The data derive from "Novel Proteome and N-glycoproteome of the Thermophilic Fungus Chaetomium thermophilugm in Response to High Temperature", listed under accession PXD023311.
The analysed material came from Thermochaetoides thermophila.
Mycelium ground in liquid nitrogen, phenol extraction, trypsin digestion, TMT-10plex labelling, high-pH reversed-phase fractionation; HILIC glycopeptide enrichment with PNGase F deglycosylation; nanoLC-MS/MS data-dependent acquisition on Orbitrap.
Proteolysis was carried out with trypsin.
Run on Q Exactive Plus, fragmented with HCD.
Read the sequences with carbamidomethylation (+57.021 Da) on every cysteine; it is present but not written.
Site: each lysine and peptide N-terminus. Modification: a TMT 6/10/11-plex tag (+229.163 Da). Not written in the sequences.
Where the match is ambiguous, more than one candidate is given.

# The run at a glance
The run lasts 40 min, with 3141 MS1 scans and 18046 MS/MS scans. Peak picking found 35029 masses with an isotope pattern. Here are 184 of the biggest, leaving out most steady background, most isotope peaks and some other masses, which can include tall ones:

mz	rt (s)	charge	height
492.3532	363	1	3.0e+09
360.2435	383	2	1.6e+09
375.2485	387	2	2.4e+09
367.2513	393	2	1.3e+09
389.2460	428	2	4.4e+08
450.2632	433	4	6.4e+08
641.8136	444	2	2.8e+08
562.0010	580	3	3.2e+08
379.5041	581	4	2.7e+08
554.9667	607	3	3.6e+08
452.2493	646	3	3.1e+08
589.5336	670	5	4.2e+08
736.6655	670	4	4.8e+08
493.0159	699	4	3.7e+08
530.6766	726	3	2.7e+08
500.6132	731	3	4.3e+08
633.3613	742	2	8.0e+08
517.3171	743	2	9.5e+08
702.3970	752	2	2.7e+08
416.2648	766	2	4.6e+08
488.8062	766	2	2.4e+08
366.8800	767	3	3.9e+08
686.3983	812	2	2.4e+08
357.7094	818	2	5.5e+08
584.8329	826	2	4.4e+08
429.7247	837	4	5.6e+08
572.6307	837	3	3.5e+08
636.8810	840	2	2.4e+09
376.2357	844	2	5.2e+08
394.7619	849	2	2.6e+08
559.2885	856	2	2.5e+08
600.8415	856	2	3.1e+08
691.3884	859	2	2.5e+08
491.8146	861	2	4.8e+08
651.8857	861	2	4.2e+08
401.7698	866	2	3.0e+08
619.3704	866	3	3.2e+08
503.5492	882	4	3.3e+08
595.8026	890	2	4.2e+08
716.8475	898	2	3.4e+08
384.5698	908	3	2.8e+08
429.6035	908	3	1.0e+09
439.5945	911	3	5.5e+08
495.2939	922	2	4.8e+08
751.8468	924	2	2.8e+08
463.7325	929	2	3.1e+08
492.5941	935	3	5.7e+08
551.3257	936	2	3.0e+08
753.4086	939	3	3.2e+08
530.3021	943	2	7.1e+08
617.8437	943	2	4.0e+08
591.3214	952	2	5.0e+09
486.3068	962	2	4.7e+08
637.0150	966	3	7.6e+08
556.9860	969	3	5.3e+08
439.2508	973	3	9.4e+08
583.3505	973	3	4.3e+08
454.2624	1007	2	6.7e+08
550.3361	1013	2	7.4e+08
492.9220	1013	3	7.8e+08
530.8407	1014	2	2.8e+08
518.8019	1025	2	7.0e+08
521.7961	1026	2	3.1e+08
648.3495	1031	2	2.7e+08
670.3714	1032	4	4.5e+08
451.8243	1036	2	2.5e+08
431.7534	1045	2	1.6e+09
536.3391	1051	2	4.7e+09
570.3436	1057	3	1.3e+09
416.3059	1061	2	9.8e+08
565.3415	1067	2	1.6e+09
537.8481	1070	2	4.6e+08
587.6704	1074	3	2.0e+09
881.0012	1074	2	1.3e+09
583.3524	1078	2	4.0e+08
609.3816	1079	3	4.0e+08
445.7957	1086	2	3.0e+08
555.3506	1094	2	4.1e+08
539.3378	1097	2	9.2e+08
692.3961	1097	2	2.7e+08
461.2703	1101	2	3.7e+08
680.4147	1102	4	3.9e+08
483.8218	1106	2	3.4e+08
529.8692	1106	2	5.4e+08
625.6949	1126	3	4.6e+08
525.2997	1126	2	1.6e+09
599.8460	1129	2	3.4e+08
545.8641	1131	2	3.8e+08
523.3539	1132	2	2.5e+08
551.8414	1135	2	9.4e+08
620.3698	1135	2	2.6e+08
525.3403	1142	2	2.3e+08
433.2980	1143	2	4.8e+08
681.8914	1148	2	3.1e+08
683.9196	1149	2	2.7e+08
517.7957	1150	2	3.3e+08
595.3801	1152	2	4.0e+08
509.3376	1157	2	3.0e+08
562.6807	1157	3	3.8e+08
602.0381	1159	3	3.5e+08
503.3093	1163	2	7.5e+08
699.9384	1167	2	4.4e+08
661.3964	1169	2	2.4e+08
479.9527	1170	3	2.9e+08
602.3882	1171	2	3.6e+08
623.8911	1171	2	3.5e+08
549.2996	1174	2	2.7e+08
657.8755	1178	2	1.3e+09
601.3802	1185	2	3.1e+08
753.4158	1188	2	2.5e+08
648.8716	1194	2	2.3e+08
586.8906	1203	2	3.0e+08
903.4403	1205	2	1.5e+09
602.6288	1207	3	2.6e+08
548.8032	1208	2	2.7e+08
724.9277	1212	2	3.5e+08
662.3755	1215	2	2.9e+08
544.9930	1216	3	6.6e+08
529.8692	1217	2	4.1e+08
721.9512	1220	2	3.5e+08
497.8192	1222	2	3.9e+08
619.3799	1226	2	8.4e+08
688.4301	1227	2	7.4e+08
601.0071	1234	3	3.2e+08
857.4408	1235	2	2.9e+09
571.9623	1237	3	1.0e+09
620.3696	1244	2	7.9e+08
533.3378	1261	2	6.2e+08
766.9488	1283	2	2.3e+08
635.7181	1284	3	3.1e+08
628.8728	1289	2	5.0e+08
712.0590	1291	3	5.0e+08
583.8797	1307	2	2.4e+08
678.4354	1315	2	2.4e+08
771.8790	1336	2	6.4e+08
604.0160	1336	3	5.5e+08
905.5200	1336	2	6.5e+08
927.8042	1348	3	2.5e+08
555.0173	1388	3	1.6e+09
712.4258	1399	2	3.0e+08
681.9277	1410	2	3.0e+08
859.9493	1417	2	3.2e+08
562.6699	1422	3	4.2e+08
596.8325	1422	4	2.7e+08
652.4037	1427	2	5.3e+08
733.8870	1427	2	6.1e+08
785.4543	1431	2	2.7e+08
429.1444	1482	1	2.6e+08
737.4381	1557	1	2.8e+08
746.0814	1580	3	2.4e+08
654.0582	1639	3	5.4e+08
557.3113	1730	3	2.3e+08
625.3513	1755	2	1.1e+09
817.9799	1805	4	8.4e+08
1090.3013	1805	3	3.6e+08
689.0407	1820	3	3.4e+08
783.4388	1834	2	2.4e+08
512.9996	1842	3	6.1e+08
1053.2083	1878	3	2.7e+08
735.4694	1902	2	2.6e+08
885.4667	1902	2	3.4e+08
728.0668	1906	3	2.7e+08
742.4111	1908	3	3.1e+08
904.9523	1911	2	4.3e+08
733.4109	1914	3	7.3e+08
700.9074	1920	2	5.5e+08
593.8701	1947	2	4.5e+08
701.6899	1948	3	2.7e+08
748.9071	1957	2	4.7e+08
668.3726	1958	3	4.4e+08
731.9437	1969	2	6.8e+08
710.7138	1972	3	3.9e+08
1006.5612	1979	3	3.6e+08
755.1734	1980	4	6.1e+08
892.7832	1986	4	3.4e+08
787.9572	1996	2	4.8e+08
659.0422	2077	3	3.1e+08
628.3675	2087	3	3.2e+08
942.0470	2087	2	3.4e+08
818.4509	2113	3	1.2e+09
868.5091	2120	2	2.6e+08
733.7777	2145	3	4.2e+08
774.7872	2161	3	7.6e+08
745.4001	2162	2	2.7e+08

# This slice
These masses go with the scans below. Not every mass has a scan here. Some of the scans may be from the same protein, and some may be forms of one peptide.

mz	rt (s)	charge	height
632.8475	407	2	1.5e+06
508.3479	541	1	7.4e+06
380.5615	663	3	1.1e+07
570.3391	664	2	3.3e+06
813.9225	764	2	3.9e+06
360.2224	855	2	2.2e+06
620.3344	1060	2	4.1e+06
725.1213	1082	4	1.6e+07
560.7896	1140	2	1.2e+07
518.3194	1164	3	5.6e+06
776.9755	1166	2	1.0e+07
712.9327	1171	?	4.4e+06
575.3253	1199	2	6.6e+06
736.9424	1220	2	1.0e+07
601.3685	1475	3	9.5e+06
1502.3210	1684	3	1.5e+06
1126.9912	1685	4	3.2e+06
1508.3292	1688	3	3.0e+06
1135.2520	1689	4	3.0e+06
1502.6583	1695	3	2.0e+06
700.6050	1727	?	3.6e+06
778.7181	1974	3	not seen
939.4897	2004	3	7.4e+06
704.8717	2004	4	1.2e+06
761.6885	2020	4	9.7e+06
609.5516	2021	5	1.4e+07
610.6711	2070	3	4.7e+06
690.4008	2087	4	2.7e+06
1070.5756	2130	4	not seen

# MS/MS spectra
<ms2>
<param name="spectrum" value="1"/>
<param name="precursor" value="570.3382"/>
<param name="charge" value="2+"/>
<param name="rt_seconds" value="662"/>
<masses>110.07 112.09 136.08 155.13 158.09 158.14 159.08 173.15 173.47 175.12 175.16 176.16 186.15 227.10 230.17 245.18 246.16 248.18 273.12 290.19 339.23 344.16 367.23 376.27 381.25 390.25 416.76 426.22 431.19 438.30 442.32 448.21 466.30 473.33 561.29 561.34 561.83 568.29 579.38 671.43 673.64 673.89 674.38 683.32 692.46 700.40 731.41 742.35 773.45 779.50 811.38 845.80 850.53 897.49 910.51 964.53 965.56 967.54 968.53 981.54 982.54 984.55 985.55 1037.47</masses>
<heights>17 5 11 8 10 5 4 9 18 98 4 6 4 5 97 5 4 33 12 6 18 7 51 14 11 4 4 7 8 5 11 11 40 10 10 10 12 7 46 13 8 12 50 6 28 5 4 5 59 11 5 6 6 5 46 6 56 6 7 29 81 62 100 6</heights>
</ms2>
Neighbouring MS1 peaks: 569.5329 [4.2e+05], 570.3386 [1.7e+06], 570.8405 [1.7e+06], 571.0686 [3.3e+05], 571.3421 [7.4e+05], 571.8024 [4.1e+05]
Ions assigned: {"y1 +R": 175.12, "y4 +SAD": 448.21, "y5 +I": 561.29, "y6 +L": 674.38, "y7 +V": 773.45, "b1 +H": 367.23, "b2 +V": 466.30, "b3 +L": 579.38, "b4 +I": 692.46, "b5 +S": 779.50, "b5 2+": 390.25, "b6 +A": 850.53, "b7 +D": 965.56, "y1-NH3": 158.09, "y2-NH3": 273.12, "y3-NH3": 344.16, "y4-NH3": 431.19, "b5-H2O 2+": 381.25, "b6-H2O 2+": 416.76, "a1": 339.23, "a2": 438.30, "int(SA)": 159.08, "immonium H": 110.07, "immonium R-NH3": 112.09, "tag ion": 230.17}
Proposed peptide: HVLISADR
Conf.: 99%
Not ruled out: none close
Protein: DNA replication licensing factor MCM5 (CTHT_0028550, G0S7R5, Chaetomium thermophilum)

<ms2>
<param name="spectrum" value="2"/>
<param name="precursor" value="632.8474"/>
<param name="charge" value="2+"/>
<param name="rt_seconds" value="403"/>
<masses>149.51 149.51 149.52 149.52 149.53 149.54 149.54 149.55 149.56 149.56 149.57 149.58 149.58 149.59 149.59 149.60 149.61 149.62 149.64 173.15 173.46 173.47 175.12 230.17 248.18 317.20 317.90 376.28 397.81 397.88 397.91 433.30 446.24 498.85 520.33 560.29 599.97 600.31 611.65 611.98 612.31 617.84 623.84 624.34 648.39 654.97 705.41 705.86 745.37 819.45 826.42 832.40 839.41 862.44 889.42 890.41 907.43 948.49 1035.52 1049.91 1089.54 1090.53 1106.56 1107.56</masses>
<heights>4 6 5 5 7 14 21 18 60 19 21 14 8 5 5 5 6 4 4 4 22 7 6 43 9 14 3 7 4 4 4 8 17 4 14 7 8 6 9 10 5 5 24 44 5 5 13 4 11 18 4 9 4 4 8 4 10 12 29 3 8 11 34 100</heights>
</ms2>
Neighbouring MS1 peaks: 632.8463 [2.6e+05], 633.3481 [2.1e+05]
Ions assigned: {"y1 +K": 376.28, "y2 +G": 433.30, "y3 +S": 520.33, "y4 +Q": 648.39, "y5 +G": 705.41, "y6 +N": 819.45, "y7 +E": 948.49, "b1 +S": 317.20, "b2 +E": 446.24, "b3 +N": 560.29, "b5 +GQ": 745.37, "b6 +S": 832.40, "b7 +G": 889.42, "precursor-H2O 2+": 623.84, "precursor-NH3 2+": 624.34, "tag ion": 230.17}
Proposed peptide: SENGQSGK
Conf.: 99%
Not ruled out: none close
Protein: Pyrroloquinoline quinone-dependent pyranose dehydrogenase beta-propeller domain-containing protein (CTHT_0041120, G0SA61, Chaetomium thermophilum)

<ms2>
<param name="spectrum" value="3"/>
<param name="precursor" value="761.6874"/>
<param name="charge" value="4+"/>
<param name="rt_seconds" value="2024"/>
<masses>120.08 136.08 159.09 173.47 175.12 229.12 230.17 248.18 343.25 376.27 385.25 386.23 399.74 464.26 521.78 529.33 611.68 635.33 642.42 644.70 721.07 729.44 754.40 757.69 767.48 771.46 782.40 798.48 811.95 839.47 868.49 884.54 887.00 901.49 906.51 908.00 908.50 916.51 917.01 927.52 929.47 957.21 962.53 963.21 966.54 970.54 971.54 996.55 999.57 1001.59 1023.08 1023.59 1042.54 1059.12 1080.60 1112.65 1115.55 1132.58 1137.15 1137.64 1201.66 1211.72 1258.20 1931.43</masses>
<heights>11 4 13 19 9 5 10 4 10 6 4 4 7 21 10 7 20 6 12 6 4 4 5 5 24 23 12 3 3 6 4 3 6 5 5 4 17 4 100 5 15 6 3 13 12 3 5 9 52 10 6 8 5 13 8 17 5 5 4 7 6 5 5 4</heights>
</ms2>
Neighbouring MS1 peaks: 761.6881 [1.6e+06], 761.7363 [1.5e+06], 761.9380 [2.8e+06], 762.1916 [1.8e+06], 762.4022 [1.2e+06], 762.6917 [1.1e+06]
Ions assigned: {"y1 +R": 175.12, "y4 +HKE": 798.48, "y4 2+": 399.74, "y5 +E": 927.52, "y5 2+": 464.26, "y6 +D": 1042.54, "y6 2+": 521.78, "y11 2+": 811.95, "y12 2+ +I": 868.49, "y13 2+ +P": 917.01, "y13 3+": 611.68, "y14 2+ +V": 966.54, "y14 3+": 644.70, "y15 2+ +I": 1023.08, "y16 2+ +D": 1080.60, "y17 2+ +L": 1137.15, "y18 2+ +E": 1201.66, "y19 2+ +L": 1258.20, "b1 +L": 343.25, "b2 +W": 529.33, "b3 +L": 642.42, "b4 +E": 771.46, "b5 +L": 884.54, "b6 +D": 999.57, "b7 +I": 1112.65, "b8 +V": 1211.72, "b15 2+": 1001.59, "b16 2+ +D": 1059.12, "b20 3+": 957.21, "y13-H2O 2+": 908.00, "y13-NH3 2+": 908.50, "int(LD)": 229.12, "immonium W": 159.09, "tag ion": 230.17, "y15 2+ isotope": 1023.59, "y17 2+ isotope": 1137.64}
Proposed peptide: LWLELDIVPIVLRPDDEHKER
Conf.: 99%
Not ruled out: none close
Protein: Trehalose synthase-like protein (CTHT_0019540, G0S338, Chaetomium thermophilum)

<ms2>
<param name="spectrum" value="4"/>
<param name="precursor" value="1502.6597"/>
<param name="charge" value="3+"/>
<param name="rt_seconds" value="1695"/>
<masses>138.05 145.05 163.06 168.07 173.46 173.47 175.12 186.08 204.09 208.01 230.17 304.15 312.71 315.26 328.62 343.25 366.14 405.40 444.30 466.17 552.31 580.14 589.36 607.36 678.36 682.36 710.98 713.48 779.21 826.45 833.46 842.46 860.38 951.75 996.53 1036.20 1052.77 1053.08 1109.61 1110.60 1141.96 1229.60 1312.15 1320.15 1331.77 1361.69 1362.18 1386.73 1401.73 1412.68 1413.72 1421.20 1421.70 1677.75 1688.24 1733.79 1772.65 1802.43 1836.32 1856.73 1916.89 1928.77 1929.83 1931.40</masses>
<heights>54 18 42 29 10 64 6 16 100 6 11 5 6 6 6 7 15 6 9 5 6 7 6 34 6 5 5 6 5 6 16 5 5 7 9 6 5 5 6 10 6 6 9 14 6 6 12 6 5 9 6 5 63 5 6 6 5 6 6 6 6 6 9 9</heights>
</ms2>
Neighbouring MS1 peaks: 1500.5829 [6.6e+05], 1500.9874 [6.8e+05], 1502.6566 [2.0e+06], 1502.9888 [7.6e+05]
Ions assigned: {"y1 +R": 175.12, "y4 +LTY": 552.31, "b1 +I": 343.25, "b2 +T": 444.30, "b3 +Y": 607.36, "b5 +PE": 833.46, "b6 +Y": 996.53, "b7 +L": 1109.61, "b3-H2O": 589.36, "a1": 315.26, "HexNAc fragment oxonium": 138.05, "HexNAc-2H2O oxonium": 168.07, "HexNAc-H2O oxonium": 186.08, "HexNAc oxonium": 204.09, "HexHexNAc oxonium": 366.14, "Y0 2+": 1320.15, "Y1 2+": 1421.70, "tag ion": 230.17, "b7 isotope": 1110.60}
Proposed peptide: ITYPEYLGANFDASTTN(HexNAc2Hex9)LTYR isolated at M+2
Conf.: 90%
Not ruled out: none close
Protein: Glutaminase-like protein (CTHT_0062180, G0SE26, Chaetomium thermophilum)

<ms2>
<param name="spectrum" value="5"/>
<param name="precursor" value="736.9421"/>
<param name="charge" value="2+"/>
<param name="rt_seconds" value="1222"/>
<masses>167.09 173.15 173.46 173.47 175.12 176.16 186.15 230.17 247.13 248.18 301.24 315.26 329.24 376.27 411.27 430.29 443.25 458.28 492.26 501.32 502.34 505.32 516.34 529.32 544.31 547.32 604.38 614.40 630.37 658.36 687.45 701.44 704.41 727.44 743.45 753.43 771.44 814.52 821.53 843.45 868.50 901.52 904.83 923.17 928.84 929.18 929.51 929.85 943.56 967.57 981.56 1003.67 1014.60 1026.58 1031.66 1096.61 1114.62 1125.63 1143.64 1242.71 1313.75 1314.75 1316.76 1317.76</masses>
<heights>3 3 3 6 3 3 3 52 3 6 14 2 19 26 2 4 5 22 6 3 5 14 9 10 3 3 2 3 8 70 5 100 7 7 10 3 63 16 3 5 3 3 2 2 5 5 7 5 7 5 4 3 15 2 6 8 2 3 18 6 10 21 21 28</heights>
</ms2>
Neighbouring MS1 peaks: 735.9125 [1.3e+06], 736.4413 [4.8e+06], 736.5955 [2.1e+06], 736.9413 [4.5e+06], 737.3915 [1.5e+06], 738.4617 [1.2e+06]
Ions assigned: {"y1 +K": 376.27, "y2 +E": 505.32, "y3 +V": 604.38, "y4 +P": 701.44, "y5 +I": 814.52, "y6 +E": 943.56, "y7 +A": 1014.60, "y8 +E": 1143.64, "b1 +V": 329.24, "b2 +E": 458.28, "b3 +A": 529.32, "b4 +E": 658.36, "b5 +I": 771.44, "b6 +P": 868.50, "b7 +V": 967.57, "b8 +E": 1096.61, "y8-H2O": 1125.63, "b5-H2O": 753.43, "a1": 301.24, "a2": 430.29, "a3": 501.32, "a4": 630.37, "a5": 743.45, "precursor-H2O 2+": 727.44, "tag ion": 230.17}
Proposed peptide: VEAEIPVEK isolated at M+1
Conf.: 99%
Not ruled out: none close
Protein: DNA replication licensing factor MCM5 (CTHT_0028550, G0S7R5, Chaetomium thermophilum)

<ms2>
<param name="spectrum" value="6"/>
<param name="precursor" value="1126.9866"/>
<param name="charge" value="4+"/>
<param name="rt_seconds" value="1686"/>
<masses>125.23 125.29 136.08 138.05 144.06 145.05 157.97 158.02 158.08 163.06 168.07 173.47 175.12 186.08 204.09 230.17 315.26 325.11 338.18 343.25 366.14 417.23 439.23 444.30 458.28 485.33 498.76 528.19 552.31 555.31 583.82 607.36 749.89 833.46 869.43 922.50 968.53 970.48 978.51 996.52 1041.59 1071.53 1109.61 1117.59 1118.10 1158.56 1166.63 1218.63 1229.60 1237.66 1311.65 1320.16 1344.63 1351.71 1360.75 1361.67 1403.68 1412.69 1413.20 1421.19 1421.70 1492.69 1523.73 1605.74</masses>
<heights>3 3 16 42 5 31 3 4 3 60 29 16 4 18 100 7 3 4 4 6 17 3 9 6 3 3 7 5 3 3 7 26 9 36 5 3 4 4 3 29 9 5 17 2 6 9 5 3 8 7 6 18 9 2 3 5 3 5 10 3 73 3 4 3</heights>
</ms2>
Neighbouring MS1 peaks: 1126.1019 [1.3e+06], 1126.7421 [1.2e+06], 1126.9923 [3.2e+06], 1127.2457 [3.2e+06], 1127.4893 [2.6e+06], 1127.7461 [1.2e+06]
Ions assigned: {"y1 +R": 175.12, "y2 +Y": 338.18, "y3 +T": 439.23, "y4 +L": 552.31, "b1 +I": 343.25, "b2 +T": 444.30, "b3 +Y": 607.36, "b5 +PE": 833.46, "b6 +Y": 996.52, "b7 +L": 1109.61, "b8 +G": 1166.63, "b9 +A": 1237.66, "b10 +N": 1351.71, "b6-H2O": 978.51, "a1": 315.26, "a6": 968.53, "HexNAc fragment oxonium": 138.05, "HexNAc fragment oxonium": 144.06, "HexNAc-2H2O oxonium": 168.07, "HexNAc-H2O oxonium": 186.08, "HexNAc oxonium": 204.09, "HexHexNAc oxonium": 366.14, "Hex2HexNAc oxonium": 528.19, "Y0 2+": 1320.16, "Y1 2+": 1421.70, "immonium Y": 136.08, "tag ion": 230.17}
Proposed peptide: ITYPEYLGANFDASTTNLTYR plus an N-glycan near 1865 Da; its composition is open, taking the precursor as the M+1 isotope peak
Conf.: 90%
Not ruled out: none close
Protein: Glutaminase-like protein (CTHT_0062180, G0SE26, Chaetomium thermophilum)

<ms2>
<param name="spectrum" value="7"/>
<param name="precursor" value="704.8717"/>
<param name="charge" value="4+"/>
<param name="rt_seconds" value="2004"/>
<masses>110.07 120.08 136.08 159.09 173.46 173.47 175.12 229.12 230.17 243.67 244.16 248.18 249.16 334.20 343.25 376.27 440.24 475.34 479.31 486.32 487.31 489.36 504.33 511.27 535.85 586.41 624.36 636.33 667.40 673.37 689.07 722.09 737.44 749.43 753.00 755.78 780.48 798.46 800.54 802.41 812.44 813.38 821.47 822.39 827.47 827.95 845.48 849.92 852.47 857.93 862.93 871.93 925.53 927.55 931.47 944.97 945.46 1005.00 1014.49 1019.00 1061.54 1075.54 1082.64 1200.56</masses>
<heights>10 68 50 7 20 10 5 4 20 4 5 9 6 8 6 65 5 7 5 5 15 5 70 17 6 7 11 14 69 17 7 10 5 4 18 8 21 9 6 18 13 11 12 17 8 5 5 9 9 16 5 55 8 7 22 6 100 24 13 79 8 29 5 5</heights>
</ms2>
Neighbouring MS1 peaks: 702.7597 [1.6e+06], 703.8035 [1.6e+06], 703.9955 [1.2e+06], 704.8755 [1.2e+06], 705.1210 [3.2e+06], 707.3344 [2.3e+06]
Ions assigned: {"y1 +K": 376.27, "y2 +Q": 504.33, "y3 +Y": 667.40, "y3 2+": 334.20, "y4 +L": 780.48, "y5 +F": 927.55, "b1 +I": 343.25, "b4 +NTD": 673.37, "b5 +E": 802.41, "b7 +PD": 1014.49, "b9 +AD": 1200.56, "b12 2+ +RWT": 822.39, "b13 2+ +V": 871.93, "b14 2+ +F": 945.46, "b15 2+ +F": 1019.00, "b16 2+ +L": 1075.54, "y2-H2O": 486.32, "y2-NH3": 487.31, "y2-NH3 2+": 244.16, "b13-H2O 2+": 862.93, "immonium F": 120.08, "immonium Y": 136.08, "immonium W": 159.09, "tag ion": 230.17}
Proposed peptide: INTDEPDADRWTVFFLYQK
Conf.: 99%
Not ruled out: none close
Protein: Histone acetyltransferase type B catalytic subunit (CTHT_0069790, G0SHF0, Chaetomium thermophilum)

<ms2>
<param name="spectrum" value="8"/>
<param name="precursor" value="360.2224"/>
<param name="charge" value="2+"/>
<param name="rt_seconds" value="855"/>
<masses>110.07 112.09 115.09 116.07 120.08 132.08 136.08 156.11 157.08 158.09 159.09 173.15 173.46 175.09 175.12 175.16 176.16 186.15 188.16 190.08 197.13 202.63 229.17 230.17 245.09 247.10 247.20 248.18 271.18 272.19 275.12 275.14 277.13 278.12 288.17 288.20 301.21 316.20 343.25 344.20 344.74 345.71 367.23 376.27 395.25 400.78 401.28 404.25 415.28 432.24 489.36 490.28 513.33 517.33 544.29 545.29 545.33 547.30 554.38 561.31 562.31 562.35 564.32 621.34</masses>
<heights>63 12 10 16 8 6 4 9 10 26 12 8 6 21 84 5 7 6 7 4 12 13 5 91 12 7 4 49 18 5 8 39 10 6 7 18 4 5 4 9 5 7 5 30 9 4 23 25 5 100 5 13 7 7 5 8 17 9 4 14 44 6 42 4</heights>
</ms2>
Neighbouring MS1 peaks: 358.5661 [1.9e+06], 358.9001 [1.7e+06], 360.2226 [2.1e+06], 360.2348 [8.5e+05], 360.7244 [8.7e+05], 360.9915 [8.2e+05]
Ions assigned: no ion series assigned
Proposed peptide: not identified

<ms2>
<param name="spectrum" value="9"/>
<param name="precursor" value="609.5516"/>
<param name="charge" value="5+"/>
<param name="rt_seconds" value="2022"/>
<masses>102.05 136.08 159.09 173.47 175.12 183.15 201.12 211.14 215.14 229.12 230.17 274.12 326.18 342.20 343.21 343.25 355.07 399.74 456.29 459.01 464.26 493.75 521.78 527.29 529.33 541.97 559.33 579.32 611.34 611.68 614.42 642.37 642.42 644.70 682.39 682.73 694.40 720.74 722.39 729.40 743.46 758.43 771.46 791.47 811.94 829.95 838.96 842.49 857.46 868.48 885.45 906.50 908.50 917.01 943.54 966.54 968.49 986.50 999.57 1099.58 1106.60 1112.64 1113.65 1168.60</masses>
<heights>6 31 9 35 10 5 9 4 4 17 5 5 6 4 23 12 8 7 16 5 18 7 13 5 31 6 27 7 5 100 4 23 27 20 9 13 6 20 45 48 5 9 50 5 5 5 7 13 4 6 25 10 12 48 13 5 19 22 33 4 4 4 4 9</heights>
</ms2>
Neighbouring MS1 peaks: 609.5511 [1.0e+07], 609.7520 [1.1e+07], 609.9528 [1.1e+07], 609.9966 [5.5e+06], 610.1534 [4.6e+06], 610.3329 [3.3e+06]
Same neutral mass as scan 3, at another charge and at about the same time. Shared peaks include that scan's y5 2+, y6 2+, y11 2+, y12 2+, y13 2+, y13 3+, y14 2+ and y14 3+.
Ions assigned: {"y1 +R": 175.12, "y4 2+ +HKE": 399.74, "y5 2+ +E": 464.26, "y6 2+ +D": 521.78, "y11 2+": 811.94, "y12 2+ +I": 868.48, "y12 3+": 579.32, "y13 2+ +P": 917.01, "y13 3+": 611.68, "y14 2+ +V": 966.54, "y14 3+": 644.70, "y15 3+ +I": 682.39, "y16 3+ +D": 720.74, "y17 3+ +L": 758.43, "b1 +L": 343.25, "b2 +W": 529.33, "b3 +L": 642.42, "b4 +E": 771.46, "b6 +LD": 999.57, "b7 +I": 1112.64, "y13-NH3 2+": 908.50, "a3": 614.42, "a4": 743.46, "int(PI-CO)": 183.15, "int(LD-CO)": 201.12, "int(PI)": 211.14, "int(LD)": 229.12, "int(LDI)": 342.20, "immonium E": 102.05, "immonium W": 159.09, "tag ion": 230.17, "y15 3+ isotope": 682.73, "b7 isotope": 1113.65}
Proposed peptide: LWLELDIVPIVLRPDDEHKER
Conf.: 99%
Not ruled out: none close
Protein: Trehalose synthase-like protein (CTHT_0019540, G0S338, Chaetomium thermophilum)

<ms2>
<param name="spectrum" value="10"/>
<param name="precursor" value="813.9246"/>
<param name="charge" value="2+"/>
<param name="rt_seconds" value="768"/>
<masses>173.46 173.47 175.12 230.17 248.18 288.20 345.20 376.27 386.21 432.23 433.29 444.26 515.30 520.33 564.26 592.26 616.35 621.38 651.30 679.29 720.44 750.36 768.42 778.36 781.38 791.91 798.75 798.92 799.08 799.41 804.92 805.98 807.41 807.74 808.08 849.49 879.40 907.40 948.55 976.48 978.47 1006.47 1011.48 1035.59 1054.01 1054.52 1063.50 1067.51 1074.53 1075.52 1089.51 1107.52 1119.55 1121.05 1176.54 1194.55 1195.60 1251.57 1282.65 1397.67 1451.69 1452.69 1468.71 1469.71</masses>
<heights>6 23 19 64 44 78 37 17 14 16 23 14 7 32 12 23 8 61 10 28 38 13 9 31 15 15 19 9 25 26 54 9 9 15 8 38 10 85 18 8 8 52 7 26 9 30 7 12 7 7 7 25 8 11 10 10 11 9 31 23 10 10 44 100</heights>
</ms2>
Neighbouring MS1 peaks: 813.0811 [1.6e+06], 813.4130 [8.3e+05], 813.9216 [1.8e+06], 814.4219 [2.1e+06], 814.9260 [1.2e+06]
Ions assigned: {"y1 +K": 376.27, "y2 +G": 433.29, "y3 +S": 520.33, "y4 +T": 621.38, "y5 +V": 720.44, "y6 +E": 849.49, "y7 +V": 948.55, "y8 +S": 1035.59, "y9 +C": 1195.60, "y10 +S": 1282.65, "b1 +D": 345.20, "b2 +S": 432.23, "b3 +C": 592.26, "b4 +S": 679.29, "b5 +V": 778.36, "b6 +E": 907.40, "b7 +V": 1006.47, "b8 +T": 1107.52, "b9 +S": 1194.55, "b10 +G": 1251.57, "b8-H2O": 1089.51, "b9-H2O": 1176.54, "a3": 564.26, "a4": 651.30, "a5": 750.36, "a6": 879.40, "a7": 978.47, "precursor-H2O 2+": 804.92, "tag ion": 230.17}
Proposed peptide: DSCSVEVTSGK
Conf.: 99%
Not ruled out: none close
Protein: Hydrolase-like protein (CTHT_0016580, G0S2A8, Chaetomium thermophilum)

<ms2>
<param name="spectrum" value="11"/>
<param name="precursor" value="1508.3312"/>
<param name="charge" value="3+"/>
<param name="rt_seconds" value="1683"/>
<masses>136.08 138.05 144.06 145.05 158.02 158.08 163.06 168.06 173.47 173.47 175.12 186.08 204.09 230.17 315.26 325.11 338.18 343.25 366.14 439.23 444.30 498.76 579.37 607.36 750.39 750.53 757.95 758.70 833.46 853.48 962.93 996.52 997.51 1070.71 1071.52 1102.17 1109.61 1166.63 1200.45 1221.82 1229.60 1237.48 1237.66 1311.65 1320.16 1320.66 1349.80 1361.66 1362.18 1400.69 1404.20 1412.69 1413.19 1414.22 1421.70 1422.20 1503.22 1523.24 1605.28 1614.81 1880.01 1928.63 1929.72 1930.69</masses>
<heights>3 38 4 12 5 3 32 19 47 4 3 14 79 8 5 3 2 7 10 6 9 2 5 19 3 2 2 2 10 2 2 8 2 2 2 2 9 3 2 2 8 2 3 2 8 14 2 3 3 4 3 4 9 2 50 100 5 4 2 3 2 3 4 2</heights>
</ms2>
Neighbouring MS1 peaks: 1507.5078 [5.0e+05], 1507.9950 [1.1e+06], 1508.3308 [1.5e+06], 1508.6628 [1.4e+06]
Ions assigned: {"y1 +R": 175.12, "y2 +Y": 338.18, "y3 +T": 439.23, "b1 +I": 343.25, "b2 +T": 444.30, "b3 +Y": 607.36, "b5 +PE": 833.46, "b6 +Y": 996.52, "b7 +L": 1109.61, "b8 +G": 1166.63, "b9 +A": 1237.66, "a1": 315.26, "a3": 579.37, "HexNAc fragment oxonium": 138.05, "HexNAc fragment oxonium": 144.06, "HexNAc-2H2O oxonium": 168.06, "HexNAc-H2O oxonium": 186.08, "HexNAc oxonium": 204.09, "HexHexNAc oxonium": 366.14, "Y0 2+": 1320.16, "Y1 2+": 1421.70, "Y2 2+": 1523.24, "immonium Y": 136.08, "tag ion": 230.17, "Y0 2+ isotope": 1320.66, "Y1 2+ isotope": 1422.20}
Proposed peptide: ITYPEYLGANFDASTTNLTYR carrying about 1882 Da of N-glycan of unsettled composition, taking the precursor as the M+2 isotope peak
Conf.: 90%
Not ruled out: none close
Protein: Glutaminase-like protein (CTHT_0062180, G0SE26, Chaetomium thermophilum)

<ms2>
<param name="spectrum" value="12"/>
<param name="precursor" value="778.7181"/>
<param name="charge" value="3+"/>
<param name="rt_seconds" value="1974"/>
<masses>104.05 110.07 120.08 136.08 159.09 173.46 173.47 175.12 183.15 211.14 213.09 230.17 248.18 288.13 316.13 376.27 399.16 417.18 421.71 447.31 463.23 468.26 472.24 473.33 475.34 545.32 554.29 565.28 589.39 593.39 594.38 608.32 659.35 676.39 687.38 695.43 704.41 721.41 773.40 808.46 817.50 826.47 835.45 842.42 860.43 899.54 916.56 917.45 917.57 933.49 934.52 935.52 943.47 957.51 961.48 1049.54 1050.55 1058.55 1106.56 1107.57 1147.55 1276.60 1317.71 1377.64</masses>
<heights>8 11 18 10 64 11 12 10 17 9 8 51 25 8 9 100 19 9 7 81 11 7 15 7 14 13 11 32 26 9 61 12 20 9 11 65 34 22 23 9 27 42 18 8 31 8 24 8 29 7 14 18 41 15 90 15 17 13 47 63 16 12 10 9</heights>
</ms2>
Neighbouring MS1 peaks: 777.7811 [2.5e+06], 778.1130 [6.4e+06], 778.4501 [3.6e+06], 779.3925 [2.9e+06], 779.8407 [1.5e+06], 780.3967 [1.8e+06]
Ions assigned: {"y1 +K": 376.27, "y2 +A": 447.31, "y3 +F": 594.38, "y4 +T": 695.43, "y5 +M": 826.47, "y6 +M": 957.51, "y7 +T": 1058.55, "b3 +DTV": 545.32, "b4 +N": 659.35, "b5 +N": 773.40, "b6 +S": 860.43, "b7 +T": 961.48, "b8 +W": 1147.55, "b9 +E": 1276.60, "b10 +T": 1377.64, "y5-H2O": 808.46, "b6-H2O": 842.42, "b7-H2O": 943.47, "a7": 933.49, "int(TW)": 288.13, "int(WE)": 316.13, "int(TWE-H2O)": 399.16, "int(TWE)": 417.18, "immonium M": 104.05, "immonium F": 120.08, "immonium W": 159.09, "tag ion": 230.17}
Proposed peptide: DTVNNSTWETMMTFAK
Conf.: 99%
Not ruled out: none close
Protein: Trehalose synthase-like protein (CTHT_0019540, G0S338, Chaetomium thermophilum)

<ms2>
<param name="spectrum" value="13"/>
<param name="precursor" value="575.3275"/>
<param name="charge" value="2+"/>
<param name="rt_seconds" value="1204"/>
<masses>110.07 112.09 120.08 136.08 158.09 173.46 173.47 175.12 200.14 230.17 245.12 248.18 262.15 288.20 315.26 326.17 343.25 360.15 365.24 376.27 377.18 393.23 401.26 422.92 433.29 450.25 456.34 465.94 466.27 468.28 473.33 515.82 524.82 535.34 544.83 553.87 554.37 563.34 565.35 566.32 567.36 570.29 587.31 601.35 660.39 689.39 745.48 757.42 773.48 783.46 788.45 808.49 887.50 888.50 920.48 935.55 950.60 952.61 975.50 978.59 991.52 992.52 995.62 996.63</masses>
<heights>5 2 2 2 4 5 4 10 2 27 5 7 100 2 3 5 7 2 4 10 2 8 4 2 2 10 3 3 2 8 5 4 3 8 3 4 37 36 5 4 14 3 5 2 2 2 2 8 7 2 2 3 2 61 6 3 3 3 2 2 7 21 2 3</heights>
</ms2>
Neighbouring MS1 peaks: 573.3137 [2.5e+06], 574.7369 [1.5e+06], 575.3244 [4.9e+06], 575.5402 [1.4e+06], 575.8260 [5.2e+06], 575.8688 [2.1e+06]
Ions assigned: {"y1 +R": 175.12, "y2 +S": 262.15, "y3 +D": 377.18, "y5 +PL": 587.31, "y7 +GL": 757.42, "b1 +Y": 393.23, "b2 +G": 450.25, "b3 +L": 563.34, "b4 +P": 660.39, "b5 +L": 773.48, "b6 +D": 888.50, "y1-NH3": 158.09, "y2-NH3": 245.12, "y3-NH3": 360.15, "y5-NH3": 570.29, "a1": 365.24, "a3": 535.34, "a5": 745.48, "precursor-H2O 2+": 566.32, "int(PLD)": 326.17, "immonium R-NH3": 112.09, "immonium Y": 136.08, "tag ion": 230.17}
Proposed peptide: YGLPLDSR
Conf.: 99%
Not ruled out: none close
Protein: Glutaminase-like protein (CTHT_0062180, G0SE26, Chaetomium thermophilum)

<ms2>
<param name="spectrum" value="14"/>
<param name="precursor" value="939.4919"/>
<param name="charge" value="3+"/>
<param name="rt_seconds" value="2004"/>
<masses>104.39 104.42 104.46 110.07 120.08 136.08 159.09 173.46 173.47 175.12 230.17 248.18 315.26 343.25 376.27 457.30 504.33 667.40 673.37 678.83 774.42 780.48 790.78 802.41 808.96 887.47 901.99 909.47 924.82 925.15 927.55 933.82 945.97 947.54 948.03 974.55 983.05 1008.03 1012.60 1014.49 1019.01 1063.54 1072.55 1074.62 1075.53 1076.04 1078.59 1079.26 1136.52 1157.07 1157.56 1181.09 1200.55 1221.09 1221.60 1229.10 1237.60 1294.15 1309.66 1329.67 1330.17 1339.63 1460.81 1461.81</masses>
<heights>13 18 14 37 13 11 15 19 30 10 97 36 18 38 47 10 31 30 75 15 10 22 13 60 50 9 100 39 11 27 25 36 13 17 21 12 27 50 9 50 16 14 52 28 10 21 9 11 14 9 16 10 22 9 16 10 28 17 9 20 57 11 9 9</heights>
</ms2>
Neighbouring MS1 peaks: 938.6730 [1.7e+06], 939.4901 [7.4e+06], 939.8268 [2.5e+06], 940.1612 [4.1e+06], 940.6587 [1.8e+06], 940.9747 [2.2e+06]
Same neutral mass as scan 7, in a different charge state and at about the same time. Shared peaks include scan 7's b9, b15 2+, b16 2+, y1, y2, y3, y4 and y5.
Ions assigned: {"y1 +K": 376.27, "y2 +Q": 504.33, "y3 +Y": 667.40, "y4 +L": 780.48, "y5 +F": 927.55, "y6 +F": 1074.62, "y9 +WTV": 1460.81, "y10 2+ +R": 808.96, "y12 2+ +AD": 901.99, "y14 2+ +PD": 1008.03, "y15 2+ +E": 1072.55, "y18 2+ +NTD": 1237.60, "b1 +I": 343.25, "b2 +N": 457.30, "b4 +TD": 673.37, "b5 +E": 802.41, "b7 +PD": 1014.49, "b9 +AD": 1200.55, "b10 2+ +R": 678.83, "b15 2+": 1019.01, "b16 2+ +L": 1075.53, "b17 2+ +Y": 1157.07, "b18 2+ +Q": 1221.09, "y15-H2O 2+": 1063.54, "y18-NH3 2+": 1229.10, "b10-NH3": 1339.63, "a1": 315.26, "a5": 774.42, "precursor-NH3 3+": 933.82, "immonium F": 120.08, "immonium Y": 136.08, "immonium W": 159.09, "tag ion": 230.17, "b16 2+ isotope": 1076.04, "b17 2+ isotope": 1157.56, "b18 2+ isotope": 1221.60, "y9 isotope": 1461.81}
Proposed peptide: INTDEPDADRWTVFFLYQK
Conf.: 99%
Not ruled out: none close
Protein: Histone acetyltransferase type B catalytic subunit (CTHT_0069790, G0SHF0, Chaetomium thermophilum)

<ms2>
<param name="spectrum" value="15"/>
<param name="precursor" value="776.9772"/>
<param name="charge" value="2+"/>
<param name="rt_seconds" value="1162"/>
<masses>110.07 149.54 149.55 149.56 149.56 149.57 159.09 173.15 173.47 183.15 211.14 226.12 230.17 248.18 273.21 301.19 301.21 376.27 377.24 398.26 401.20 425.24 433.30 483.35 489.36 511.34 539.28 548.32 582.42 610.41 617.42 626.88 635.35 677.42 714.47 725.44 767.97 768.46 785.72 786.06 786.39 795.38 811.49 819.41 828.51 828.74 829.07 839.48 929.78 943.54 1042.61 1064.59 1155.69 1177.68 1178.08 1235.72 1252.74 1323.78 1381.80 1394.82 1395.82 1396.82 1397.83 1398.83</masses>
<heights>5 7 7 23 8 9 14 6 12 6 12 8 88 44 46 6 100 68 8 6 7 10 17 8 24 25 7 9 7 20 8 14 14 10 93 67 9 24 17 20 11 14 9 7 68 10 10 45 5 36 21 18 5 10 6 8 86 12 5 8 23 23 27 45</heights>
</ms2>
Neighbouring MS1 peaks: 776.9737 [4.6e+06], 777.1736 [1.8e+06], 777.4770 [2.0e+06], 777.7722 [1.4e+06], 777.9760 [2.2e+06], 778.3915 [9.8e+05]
Ions assigned: {"y1 +K": 376.27, "y2 +I": 489.36, "y3 +Q": 617.42, "y4 +P": 714.47, "y5 +N": 828.51, "y6 +D": 943.54, "y7 +V": 1042.61, "y8 +L": 1155.69, "y9 +P": 1252.74, "y9 2+": 626.88, "b1 +A": 301.21, "b2 +P": 398.26, "b3 +L": 511.34, "b4 +V": 610.41, "b5 +D": 725.44, "b6 +N": 839.48, "b8 +PQ": 1064.59, "b9 +I": 1177.68, "y5-NH3": 811.49, "y9-NH3": 1235.72, "a1": 273.21, "a3": 483.35, "a4": 582.42, "precursor-H2O 2+": 767.97, "precursor-NH3 2+": 768.46, "int(PL-CO)": 183.15, "int(PL)": 211.14, "int(PQ)": 226.12, "int(PLVD)": 425.24, "int(PLVDN)": 539.28, "tag ion": 230.17}
Proposed peptide: APLVDNPQIK
Conf.: 99%
Not ruled out: none close
Protein: Cation-transporting ATPase-like protein (CTHT_0032200, G0S4Z4, Chaetomium thermophilum)

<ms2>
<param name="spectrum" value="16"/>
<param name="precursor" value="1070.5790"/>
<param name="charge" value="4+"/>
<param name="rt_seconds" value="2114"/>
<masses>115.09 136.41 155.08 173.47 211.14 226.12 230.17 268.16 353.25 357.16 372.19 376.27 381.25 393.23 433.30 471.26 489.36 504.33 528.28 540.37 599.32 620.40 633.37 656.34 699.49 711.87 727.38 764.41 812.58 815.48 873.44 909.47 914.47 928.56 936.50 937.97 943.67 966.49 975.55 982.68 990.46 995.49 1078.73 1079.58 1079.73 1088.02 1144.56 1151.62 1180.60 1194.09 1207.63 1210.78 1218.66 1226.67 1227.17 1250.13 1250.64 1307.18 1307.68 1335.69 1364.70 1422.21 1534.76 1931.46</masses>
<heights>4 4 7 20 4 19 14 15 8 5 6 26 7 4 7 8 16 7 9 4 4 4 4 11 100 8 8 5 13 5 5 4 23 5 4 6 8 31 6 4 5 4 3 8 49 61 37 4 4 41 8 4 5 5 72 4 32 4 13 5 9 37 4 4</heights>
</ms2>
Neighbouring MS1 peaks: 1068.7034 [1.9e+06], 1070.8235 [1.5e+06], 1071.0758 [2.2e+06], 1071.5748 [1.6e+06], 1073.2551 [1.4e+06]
Ions assigned: {"y1 +K": 376.27, "y2 +I": 489.36, "y4 +PL": 699.49, "y5 +I": 812.58, "y7 +GL": 982.68, "y8 +P": 1079.73, "y8 2+": 540.37, "y9 +M": 1210.78, "b1 +Y": 393.23, "b10 2+": 711.87, "b13 2+ +PPE": 873.44, "b14 2+ +E": 937.97, "b18 2+": 1088.02, "b19 2+ +I": 1144.56, "b20 2+ +V": 1194.09, "b21 2+ +I": 1250.64, "b22 2+ +I": 1307.18, "b23 2+ +D": 1364.70, "b24 2+ +D": 1422.21, "b26 2+ +PQ": 1534.76, "int(GP)": 155.08, "int(PL)": 211.14, "int(PQ)": 226.12, "int(GPL)": 268.16, "int(PQM)": 357.16, "int(PGLI)": 381.25, "tag ion": 230.17, "b22 2+ isotope": 1307.68}
Proposed peptide: YWFSEGGPLRPPEEGGADIVIIDDPQMPGLIPLIK isolated at M+1
Conf.: 99%
Not ruled out: none close
Protein: Trehalose synthase-like protein (CTHT_0019540, G0S338, Chaetomium thermophilum)

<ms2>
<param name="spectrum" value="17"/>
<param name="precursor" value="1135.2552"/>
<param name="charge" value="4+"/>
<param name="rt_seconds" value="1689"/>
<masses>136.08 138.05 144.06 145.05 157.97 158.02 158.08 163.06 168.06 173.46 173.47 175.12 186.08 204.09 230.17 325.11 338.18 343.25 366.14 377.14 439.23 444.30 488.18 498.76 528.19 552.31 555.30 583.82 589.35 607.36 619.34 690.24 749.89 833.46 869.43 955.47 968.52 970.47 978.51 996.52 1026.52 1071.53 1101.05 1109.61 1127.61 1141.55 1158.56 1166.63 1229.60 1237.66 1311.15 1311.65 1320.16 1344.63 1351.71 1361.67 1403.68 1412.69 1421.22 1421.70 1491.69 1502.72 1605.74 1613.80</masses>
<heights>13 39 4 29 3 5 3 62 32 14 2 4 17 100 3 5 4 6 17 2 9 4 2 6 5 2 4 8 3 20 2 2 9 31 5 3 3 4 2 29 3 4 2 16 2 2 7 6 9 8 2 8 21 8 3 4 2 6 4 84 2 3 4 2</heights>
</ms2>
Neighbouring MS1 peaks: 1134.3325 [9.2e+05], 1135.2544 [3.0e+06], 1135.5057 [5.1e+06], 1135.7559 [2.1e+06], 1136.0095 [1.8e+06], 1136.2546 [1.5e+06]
Ions assigned: {"y1 +R": 175.12, "y2 +Y": 338.18, "y3 +T": 439.23, "y4 +L": 552.31, "y9": 1026.52, "y10 +D": 1141.55, "b1 +I": 343.25, "b2 +T": 444.30, "b3 +Y": 607.36, "b5 +PE": 833.46, "b6 +Y": 996.52, "b7 +L": 1109.61, "b8 +G": 1166.63, "b9 +A": 1237.66, "b10 +N": 1351.71, "b12 +FD": 1613.80, "b3-H2O": 589.35, "b6-H2O": 978.51, "a6": 968.52, "HexNAc fragment oxonium": 138.05, "HexNAc fragment oxonium": 144.06, "HexNAc-2H2O oxonium": 168.06, "HexNAc-H2O oxonium": 186.08, "HexNAc oxonium": 204.09, "HexHexNAc oxonium": 366.14, "Hex2HexNAc oxonium": 528.19, "Y0 2+": 1320.16, "Y1 2+": 1421.70, "int(NFD)": 377.14, "immonium Y": 136.08, "tag ion": 230.17}
Proposed peptide: ITYPEYLGANFDASTTNLTYR plus an N-glycan near 1899 Da; its composition is open
Conf.: 90%
Not ruled out: none close
Protein: Glutaminase-like protein (CTHT_0062180, G0SE26, Chaetomium thermophilum)

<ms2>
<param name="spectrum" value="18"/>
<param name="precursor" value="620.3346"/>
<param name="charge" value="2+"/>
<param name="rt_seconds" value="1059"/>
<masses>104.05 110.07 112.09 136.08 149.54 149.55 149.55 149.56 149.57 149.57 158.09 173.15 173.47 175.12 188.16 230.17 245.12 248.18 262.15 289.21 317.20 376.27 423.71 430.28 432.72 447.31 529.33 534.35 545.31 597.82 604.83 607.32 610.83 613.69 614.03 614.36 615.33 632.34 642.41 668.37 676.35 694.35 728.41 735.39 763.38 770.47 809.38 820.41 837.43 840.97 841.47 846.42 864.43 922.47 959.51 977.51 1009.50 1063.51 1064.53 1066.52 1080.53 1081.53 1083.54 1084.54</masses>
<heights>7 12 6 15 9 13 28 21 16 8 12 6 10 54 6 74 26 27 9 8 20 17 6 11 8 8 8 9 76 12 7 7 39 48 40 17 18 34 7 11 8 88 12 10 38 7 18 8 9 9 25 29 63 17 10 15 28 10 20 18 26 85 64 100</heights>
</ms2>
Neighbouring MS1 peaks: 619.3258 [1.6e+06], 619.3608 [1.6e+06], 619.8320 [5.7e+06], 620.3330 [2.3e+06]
Ions assigned: {"y1 +R": 175.12, "y2 +S": 262.15, "y5 +MTI": 607.32, "y6 +S": 694.35, "y7 +D": 809.38, "y8 +L": 922.47, "b1 +S": 317.20, "b2 +L": 430.28, "b3 +D": 545.31, "b4 +S": 632.34, "b5 +M": 763.38, "b6 +T": 864.43, "b7 +I": 977.51, "y1-NH3": 158.09, "y2-NH3": 245.12, "y6-H2O": 676.35, "b6-H2O": 846.42, "b7-H2O": 959.51, "a1": 289.21, "a5": 735.39, "precursor-H2O 2+": 610.83, "immonium M": 104.05, "immonium R-NH3": 112.09, "tag ion": 230.17}
Proposed peptide: SLDSMTISR isolated at M+1
Conf.: 99%
Not ruled out: none close
Protein: DNA replication licensing factor MCM5 (CTHT_0028550, G0S7R5, Chaetomium thermophilum)

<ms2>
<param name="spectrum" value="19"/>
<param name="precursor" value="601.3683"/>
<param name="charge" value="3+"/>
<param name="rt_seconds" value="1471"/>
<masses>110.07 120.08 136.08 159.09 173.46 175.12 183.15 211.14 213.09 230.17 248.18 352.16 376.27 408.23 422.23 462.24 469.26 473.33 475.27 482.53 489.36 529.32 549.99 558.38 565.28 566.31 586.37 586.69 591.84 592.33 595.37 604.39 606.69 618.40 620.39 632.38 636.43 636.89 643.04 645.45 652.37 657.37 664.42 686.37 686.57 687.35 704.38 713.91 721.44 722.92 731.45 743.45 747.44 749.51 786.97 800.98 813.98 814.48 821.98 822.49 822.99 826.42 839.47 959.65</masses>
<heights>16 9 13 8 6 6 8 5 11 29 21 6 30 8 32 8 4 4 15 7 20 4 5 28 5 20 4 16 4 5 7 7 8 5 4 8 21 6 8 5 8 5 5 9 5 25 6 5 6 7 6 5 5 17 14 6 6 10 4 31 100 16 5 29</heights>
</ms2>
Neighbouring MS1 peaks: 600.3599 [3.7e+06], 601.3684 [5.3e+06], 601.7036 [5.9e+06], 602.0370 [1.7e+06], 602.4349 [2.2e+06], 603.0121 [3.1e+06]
Ions assigned: {"y1 +K": 376.27, "y2 +L": 489.36, "y4 +LF": 749.51, "y6 +PI": 959.65, "y7 2+ +R": 558.38, "y9 2+ +PD": 664.42, "y11 2+ +GT": 743.45, "b3 +SGT": 475.27, "b5 +PD": 687.35, "b6 2+ +R": 422.23, "b10 2+": 657.37, "b11 2+ +L": 713.91, "b6-NH3": 826.42, "b7-NH3 2+": 462.24, "precursor-H2O 3+": 595.37, "immonium F": 120.08, "tag ion": 230.17}
Proposed peptide: SGTPDRPILFLK
Conf.: 99%
Not ruled out: none close
Protein: Glutaminase-like protein (CTHT_0062180, G0SE26, Chaetomium thermophilum)

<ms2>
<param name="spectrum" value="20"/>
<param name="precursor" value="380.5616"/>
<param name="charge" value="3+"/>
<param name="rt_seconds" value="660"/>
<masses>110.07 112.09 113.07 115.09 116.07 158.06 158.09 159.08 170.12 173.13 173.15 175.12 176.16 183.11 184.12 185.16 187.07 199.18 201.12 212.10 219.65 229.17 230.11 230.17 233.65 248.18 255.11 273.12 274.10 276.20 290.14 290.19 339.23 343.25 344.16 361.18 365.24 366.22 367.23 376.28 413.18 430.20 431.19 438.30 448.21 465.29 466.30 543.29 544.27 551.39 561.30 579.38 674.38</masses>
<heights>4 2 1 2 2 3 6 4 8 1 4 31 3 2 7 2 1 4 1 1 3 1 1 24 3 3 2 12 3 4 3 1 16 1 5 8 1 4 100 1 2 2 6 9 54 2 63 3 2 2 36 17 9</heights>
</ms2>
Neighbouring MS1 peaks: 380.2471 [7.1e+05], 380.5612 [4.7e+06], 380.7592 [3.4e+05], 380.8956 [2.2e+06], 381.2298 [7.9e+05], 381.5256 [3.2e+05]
Same neutral mass as scan 1, at another charge and at about the same time. Recurring here: that scan's b1, b2, b3, y1, y4, y5 and y6.
Ions assigned: {"y1 +R": 175.12, "y2 +D": 290.14, "y3 +A": 361.18, "y4 +S": 448.21, "y5 +I": 561.30, "y6 +L": 674.38, "b1 +H": 367.23, "b1 2+": 184.12, "b2 +V": 466.30, "b2 2+": 233.65, "b3 +L": 579.38, "b3 2+": 290.19, "y1-NH3": 158.09, "y2-NH3": 273.12, "y3-NH3": 344.16, "y4-H2O": 430.20, "y4-NH3": 431.19, "y5-H2O": 543.29, "y5-NH3": 544.27, "a1": 339.23, "a2": 438.30, "a3": 551.39, "int(SA)": 159.08, "int(IS-CO)": 173.13, "int(IS-H2O)": 183.11, "int(AD)": 187.07, "int(IS)": 201.12, "int(SAD)": 274.10, "immonium H": 110.07, "immonium R-NH3": 112.09, "tag ion": 230.17}
Proposed peptide: HVLISADR
Conf.: 99%
Not ruled out: none close
Protein: DNA replication licensing factor MCM5 (CTHT_0028550, G0S7R5, Chaetomium thermophilum)

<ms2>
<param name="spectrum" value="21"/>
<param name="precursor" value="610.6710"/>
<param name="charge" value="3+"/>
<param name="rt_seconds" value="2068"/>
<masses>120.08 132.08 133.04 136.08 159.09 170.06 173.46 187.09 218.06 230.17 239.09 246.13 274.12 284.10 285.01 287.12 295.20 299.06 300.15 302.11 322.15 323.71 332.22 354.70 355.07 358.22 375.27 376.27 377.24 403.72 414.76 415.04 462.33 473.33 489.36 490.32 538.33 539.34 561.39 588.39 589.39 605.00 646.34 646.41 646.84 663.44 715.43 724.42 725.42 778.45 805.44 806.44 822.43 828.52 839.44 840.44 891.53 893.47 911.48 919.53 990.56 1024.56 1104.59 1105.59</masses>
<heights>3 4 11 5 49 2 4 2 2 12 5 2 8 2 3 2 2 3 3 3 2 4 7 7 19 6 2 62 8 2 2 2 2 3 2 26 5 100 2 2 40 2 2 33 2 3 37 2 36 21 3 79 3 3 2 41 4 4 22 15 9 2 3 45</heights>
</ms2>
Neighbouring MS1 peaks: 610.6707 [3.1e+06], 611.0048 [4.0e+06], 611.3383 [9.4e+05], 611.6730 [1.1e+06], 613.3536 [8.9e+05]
Ions assigned: {"y1 +K": 376.27, "y2 +Y": 539.34, "y3 +W": 725.42, "y4 +D": 840.44, "y5 +A": 911.48, "y6 +I": 1024.56, "b1 +F": 377.24, "b2 +L": 490.32, "b3 +V": 589.39, "b4 +G": 646.41, "b5 +C": 806.44, "b6 +I": 919.53, "b7 +A": 990.56, "b8 +D": 1105.59, "y3-NH3 2+": 354.70, "y4-H2O": 822.43, "y5-H2O": 893.47, "a2": 462.33, "a3": 561.39, "a5": 778.45, "a6": 891.53, "int(GC)": 218.06, "int(DW-CO)": 274.12, "int(IAD)": 300.15, "int(DW)": 302.11, "immonium F": 120.08, "immonium C(cam)": 133.04, "immonium Y": 136.08, "immonium W": 159.09, "tag ion": 230.17}
Proposed peptide: FLVGCIADWYK
Conf.: 99%
Not ruled out: none close
Protein: S-adenosyl-L-methionine-dependent methyltransferase (CTHT_0011820, G0S0Z8, Chaetomium thermophilum)

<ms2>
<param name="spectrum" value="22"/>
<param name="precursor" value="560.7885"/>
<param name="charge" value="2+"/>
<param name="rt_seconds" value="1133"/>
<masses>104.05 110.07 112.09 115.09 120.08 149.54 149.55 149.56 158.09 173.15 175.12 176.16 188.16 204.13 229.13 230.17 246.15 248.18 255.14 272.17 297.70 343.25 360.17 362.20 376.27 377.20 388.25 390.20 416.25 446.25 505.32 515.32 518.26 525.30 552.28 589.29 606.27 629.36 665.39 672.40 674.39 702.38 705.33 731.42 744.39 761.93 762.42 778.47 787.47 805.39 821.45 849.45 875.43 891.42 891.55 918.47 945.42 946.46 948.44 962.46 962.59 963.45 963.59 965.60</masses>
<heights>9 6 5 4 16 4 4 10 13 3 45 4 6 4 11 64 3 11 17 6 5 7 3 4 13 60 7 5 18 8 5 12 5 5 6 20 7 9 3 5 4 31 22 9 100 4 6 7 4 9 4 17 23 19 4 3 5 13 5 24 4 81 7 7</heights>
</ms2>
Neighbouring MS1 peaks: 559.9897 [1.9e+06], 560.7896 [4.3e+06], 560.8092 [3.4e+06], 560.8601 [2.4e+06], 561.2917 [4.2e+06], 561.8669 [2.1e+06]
Ions assigned: {"y1 +R": 175.12, "y2 +A": 246.15, "y3 +M": 377.20, "y5 +ND": 606.27, "y6 +V": 705.33, "b1 +W": 416.25, "b2 +V": 515.32, "b3 +N": 629.36, "b4 +D": 744.39, "b5 +M": 875.43, "b6 +A": 946.46, "y1-NH3": 158.09, "y2-NH3": 229.13, "y3-NH3": 360.17, "a1": 388.25, "a6": 918.47, "precursor-NH3 2+": 552.28, "immonium M": 104.05, "immonium R-NH3": 112.09, "tag ion": 230.17}
Proposed peptide: WVNDMAR
Conf.: 99%
Not ruled out: none close
Protein: Trehalose synthase-like protein (CTHT_0019540, G0S338, Chaetomium thermophilum)

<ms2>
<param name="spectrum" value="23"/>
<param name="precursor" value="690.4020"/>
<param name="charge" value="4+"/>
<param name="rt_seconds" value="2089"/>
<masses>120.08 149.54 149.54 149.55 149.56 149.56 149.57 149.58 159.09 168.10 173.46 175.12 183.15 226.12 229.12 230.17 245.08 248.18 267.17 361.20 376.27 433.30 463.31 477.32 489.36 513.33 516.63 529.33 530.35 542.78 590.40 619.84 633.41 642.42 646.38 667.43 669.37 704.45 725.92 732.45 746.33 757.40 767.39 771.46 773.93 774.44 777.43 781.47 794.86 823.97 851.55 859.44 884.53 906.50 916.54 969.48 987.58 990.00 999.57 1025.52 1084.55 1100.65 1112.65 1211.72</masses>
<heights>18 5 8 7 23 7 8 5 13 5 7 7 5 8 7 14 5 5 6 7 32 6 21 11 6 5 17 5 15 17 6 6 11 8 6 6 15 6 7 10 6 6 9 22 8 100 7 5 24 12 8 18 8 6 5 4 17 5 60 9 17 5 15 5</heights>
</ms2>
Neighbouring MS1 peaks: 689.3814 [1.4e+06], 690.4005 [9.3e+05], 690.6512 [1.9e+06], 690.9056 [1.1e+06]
Against scan 3, the neutral mass is about 285.14 Da lighter. Shared peaks include scan 3's b2, b4, b6, b7 and b8. Shifted by that mass, divided by the ion's charge: scan 3's y4 to 513.33 (y2 here), y6 to 757.40 (y4 here), y11 2+ to 669.37 (y9 2+ here), y12 2+ to 725.92 (y10 2+ here), y13 2+ to 774.44 (y11 2+ here).
Ions assigned: {"y1 +K": 376.27, "y2 +H": 513.33, "y4 +DE": 757.40, "y6 +PD": 969.48, "y8 2+ +LR": 619.84, "y9 2+ +V": 669.37, "y10 2+ +I": 725.92, "y11 2+ +P": 774.44, "y11 3+": 516.63, "y12 2+ +V": 823.97, "b2 +LW": 529.33, "b4 +LE": 771.46, "b6 +LD": 999.57, "b7 +I": 1112.65, "b8 +V": 1211.72, "int(LD)": 229.12, "int(DE)": 245.08, "immonium W": 159.09, "tag ion": 230.17}
Proposed peptide: LWLELDIVPIVLRPDDEHK
Conf.: 99%
Not ruled out: none close
Protein: Trehalose synthase-like protein (CTHT_0019540, G0S338, Chaetomium thermophilum)

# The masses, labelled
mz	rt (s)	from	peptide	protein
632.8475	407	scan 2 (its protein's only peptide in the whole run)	SENGQSGK	Pyrroloquinoline quinone-dependent pyranose dehydrogenase beta-propeller domain-containing protein (G0SA61) (rests on one peptide)
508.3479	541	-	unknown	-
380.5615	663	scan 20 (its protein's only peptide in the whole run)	HVLISADR	DNA replication licensing factor MCM5 (G0S7R5) (rests on one peptide)
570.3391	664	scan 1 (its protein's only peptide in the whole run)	HVLISADR	DNA replication licensing factor MCM5 (G0S7R5) (rests on one peptide)
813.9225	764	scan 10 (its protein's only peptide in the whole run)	DSCSVEVTSGK	Hydrolase-like protein (G0S2A8) (rests on one peptide)
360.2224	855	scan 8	unknown	-
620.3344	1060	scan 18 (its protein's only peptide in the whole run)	SLDSMTISR isolated at M+1	DNA replication licensing factor MCM5 (G0S7R5) (rests on one peptide)
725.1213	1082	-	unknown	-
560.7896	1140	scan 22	WVNDMAR	Trehalose synthase-like protein (G0S338)
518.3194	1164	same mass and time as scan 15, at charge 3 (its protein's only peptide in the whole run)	APLVDNPQIK	Cation-transporting ATPase-like protein (G0S4Z4) (rests on one peptide)
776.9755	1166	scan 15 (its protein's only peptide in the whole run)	APLVDNPQIK	Cation-transporting ATPase-like protein (G0S4Z4) (rests on one peptide)
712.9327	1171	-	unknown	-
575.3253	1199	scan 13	YGLPLDSR	Glutaminase-like protein (G0SE26)
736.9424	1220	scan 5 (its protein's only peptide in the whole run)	VEAEIPVEK isolated at M+1	DNA replication licensing factor MCM5 (G0S7R5) (rests on one peptide)
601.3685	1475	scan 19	SGTPDRPILFLK	Glutaminase-like protein (G0SE26)
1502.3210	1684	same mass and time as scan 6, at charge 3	ITYPEYLGANFDASTTNLTYR, glycosylated (about 1865 Da of glycan, composition uncertain), taking the precursor as the M+1 isotope peak	Glutaminase-like protein (G0SE26)
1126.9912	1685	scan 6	ITYPEYLGANFDASTTNLTYR plus an N-glycan near 1865 Da; its composition is open, taking the precursor as the M+1 isotope peak	Glutaminase-like protein (G0SE26)
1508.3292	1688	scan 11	ITYPEYLGANFDASTTNLTYR with an N-glycan of about 1882 Da, composition not settled, taking the precursor as the M+2 isotope peak	Glutaminase-like protein (G0SE26)
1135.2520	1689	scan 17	ITYPEYLGANFDASTTNLTYR carrying about 1899 Da of N-glycan of unsettled composition	Glutaminase-like protein (G0SE26)
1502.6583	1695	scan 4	ITYPEYLGANFDASTTN(HexNAc2Hex9)LTYR isolated at M+2	Glutaminase-like protein (G0SE26)
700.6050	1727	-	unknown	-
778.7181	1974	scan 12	DTVNNSTWETMMTFAK	Trehalose synthase-like protein (G0S338)
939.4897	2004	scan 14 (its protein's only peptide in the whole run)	INTDEPDADRWTVFFLYQK	Histone acetyltransferase type B catalytic subunit (G0SHF0) (rests on one peptide)
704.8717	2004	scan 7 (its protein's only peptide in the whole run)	INTDEPDADRWTVFFLYQK	Histone acetyltransferase type B catalytic subunit (G0SHF0) (rests on one peptide)
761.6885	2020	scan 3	LWLELDIVPIVLRPDDEHKER	Trehalose synthase-like protein (G0S338)
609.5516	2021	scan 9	LWLELDIVPIVLRPDDEHKER	Trehalose synthase-like protein (G0S338)
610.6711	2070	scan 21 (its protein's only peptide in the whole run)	FLVGCIADWYK	S-adenosyl-L-methionine-dependent methyltransferase (G0S0Z8) (rests on one peptide)
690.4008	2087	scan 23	LWLELDIVPIVLRPDDEHK	Trehalose synthase-like protein (G0S338)
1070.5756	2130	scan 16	YWFSEGGPLRPPEEGGADIVIIDDPQMPGLIPLIK isolated at M+1	Trehalose synthase-like protein (G0S338)

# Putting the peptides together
- Scans 1, 5, 18 and 20: 3 peptides of DNA replication licensing factor MCM5 (CTHT_0028550, G0S7R5, Chaetomium thermophilum). These scans cover residues 128-136, 235-242 and 514-522 of its 702 residues.
- Scans 3, 9, 12, 16, 22 and 23: 5 peptides of Trehalose synthase-like protein (CTHT_0019540, G0S338, Chaetomium thermophilum). These scans cover residues 442-462, 519-534, 624-658 and 980-986 of its 1039 residues.
- Scans 4, 6, 11, 13, 17 and 19: 3 peptides of Glutaminase-like protein (CTHT_0062180, G0SE26, Chaetomium thermophilum). These scans cover residues 89-109, 375-386 and 698-705 of its 823 residues.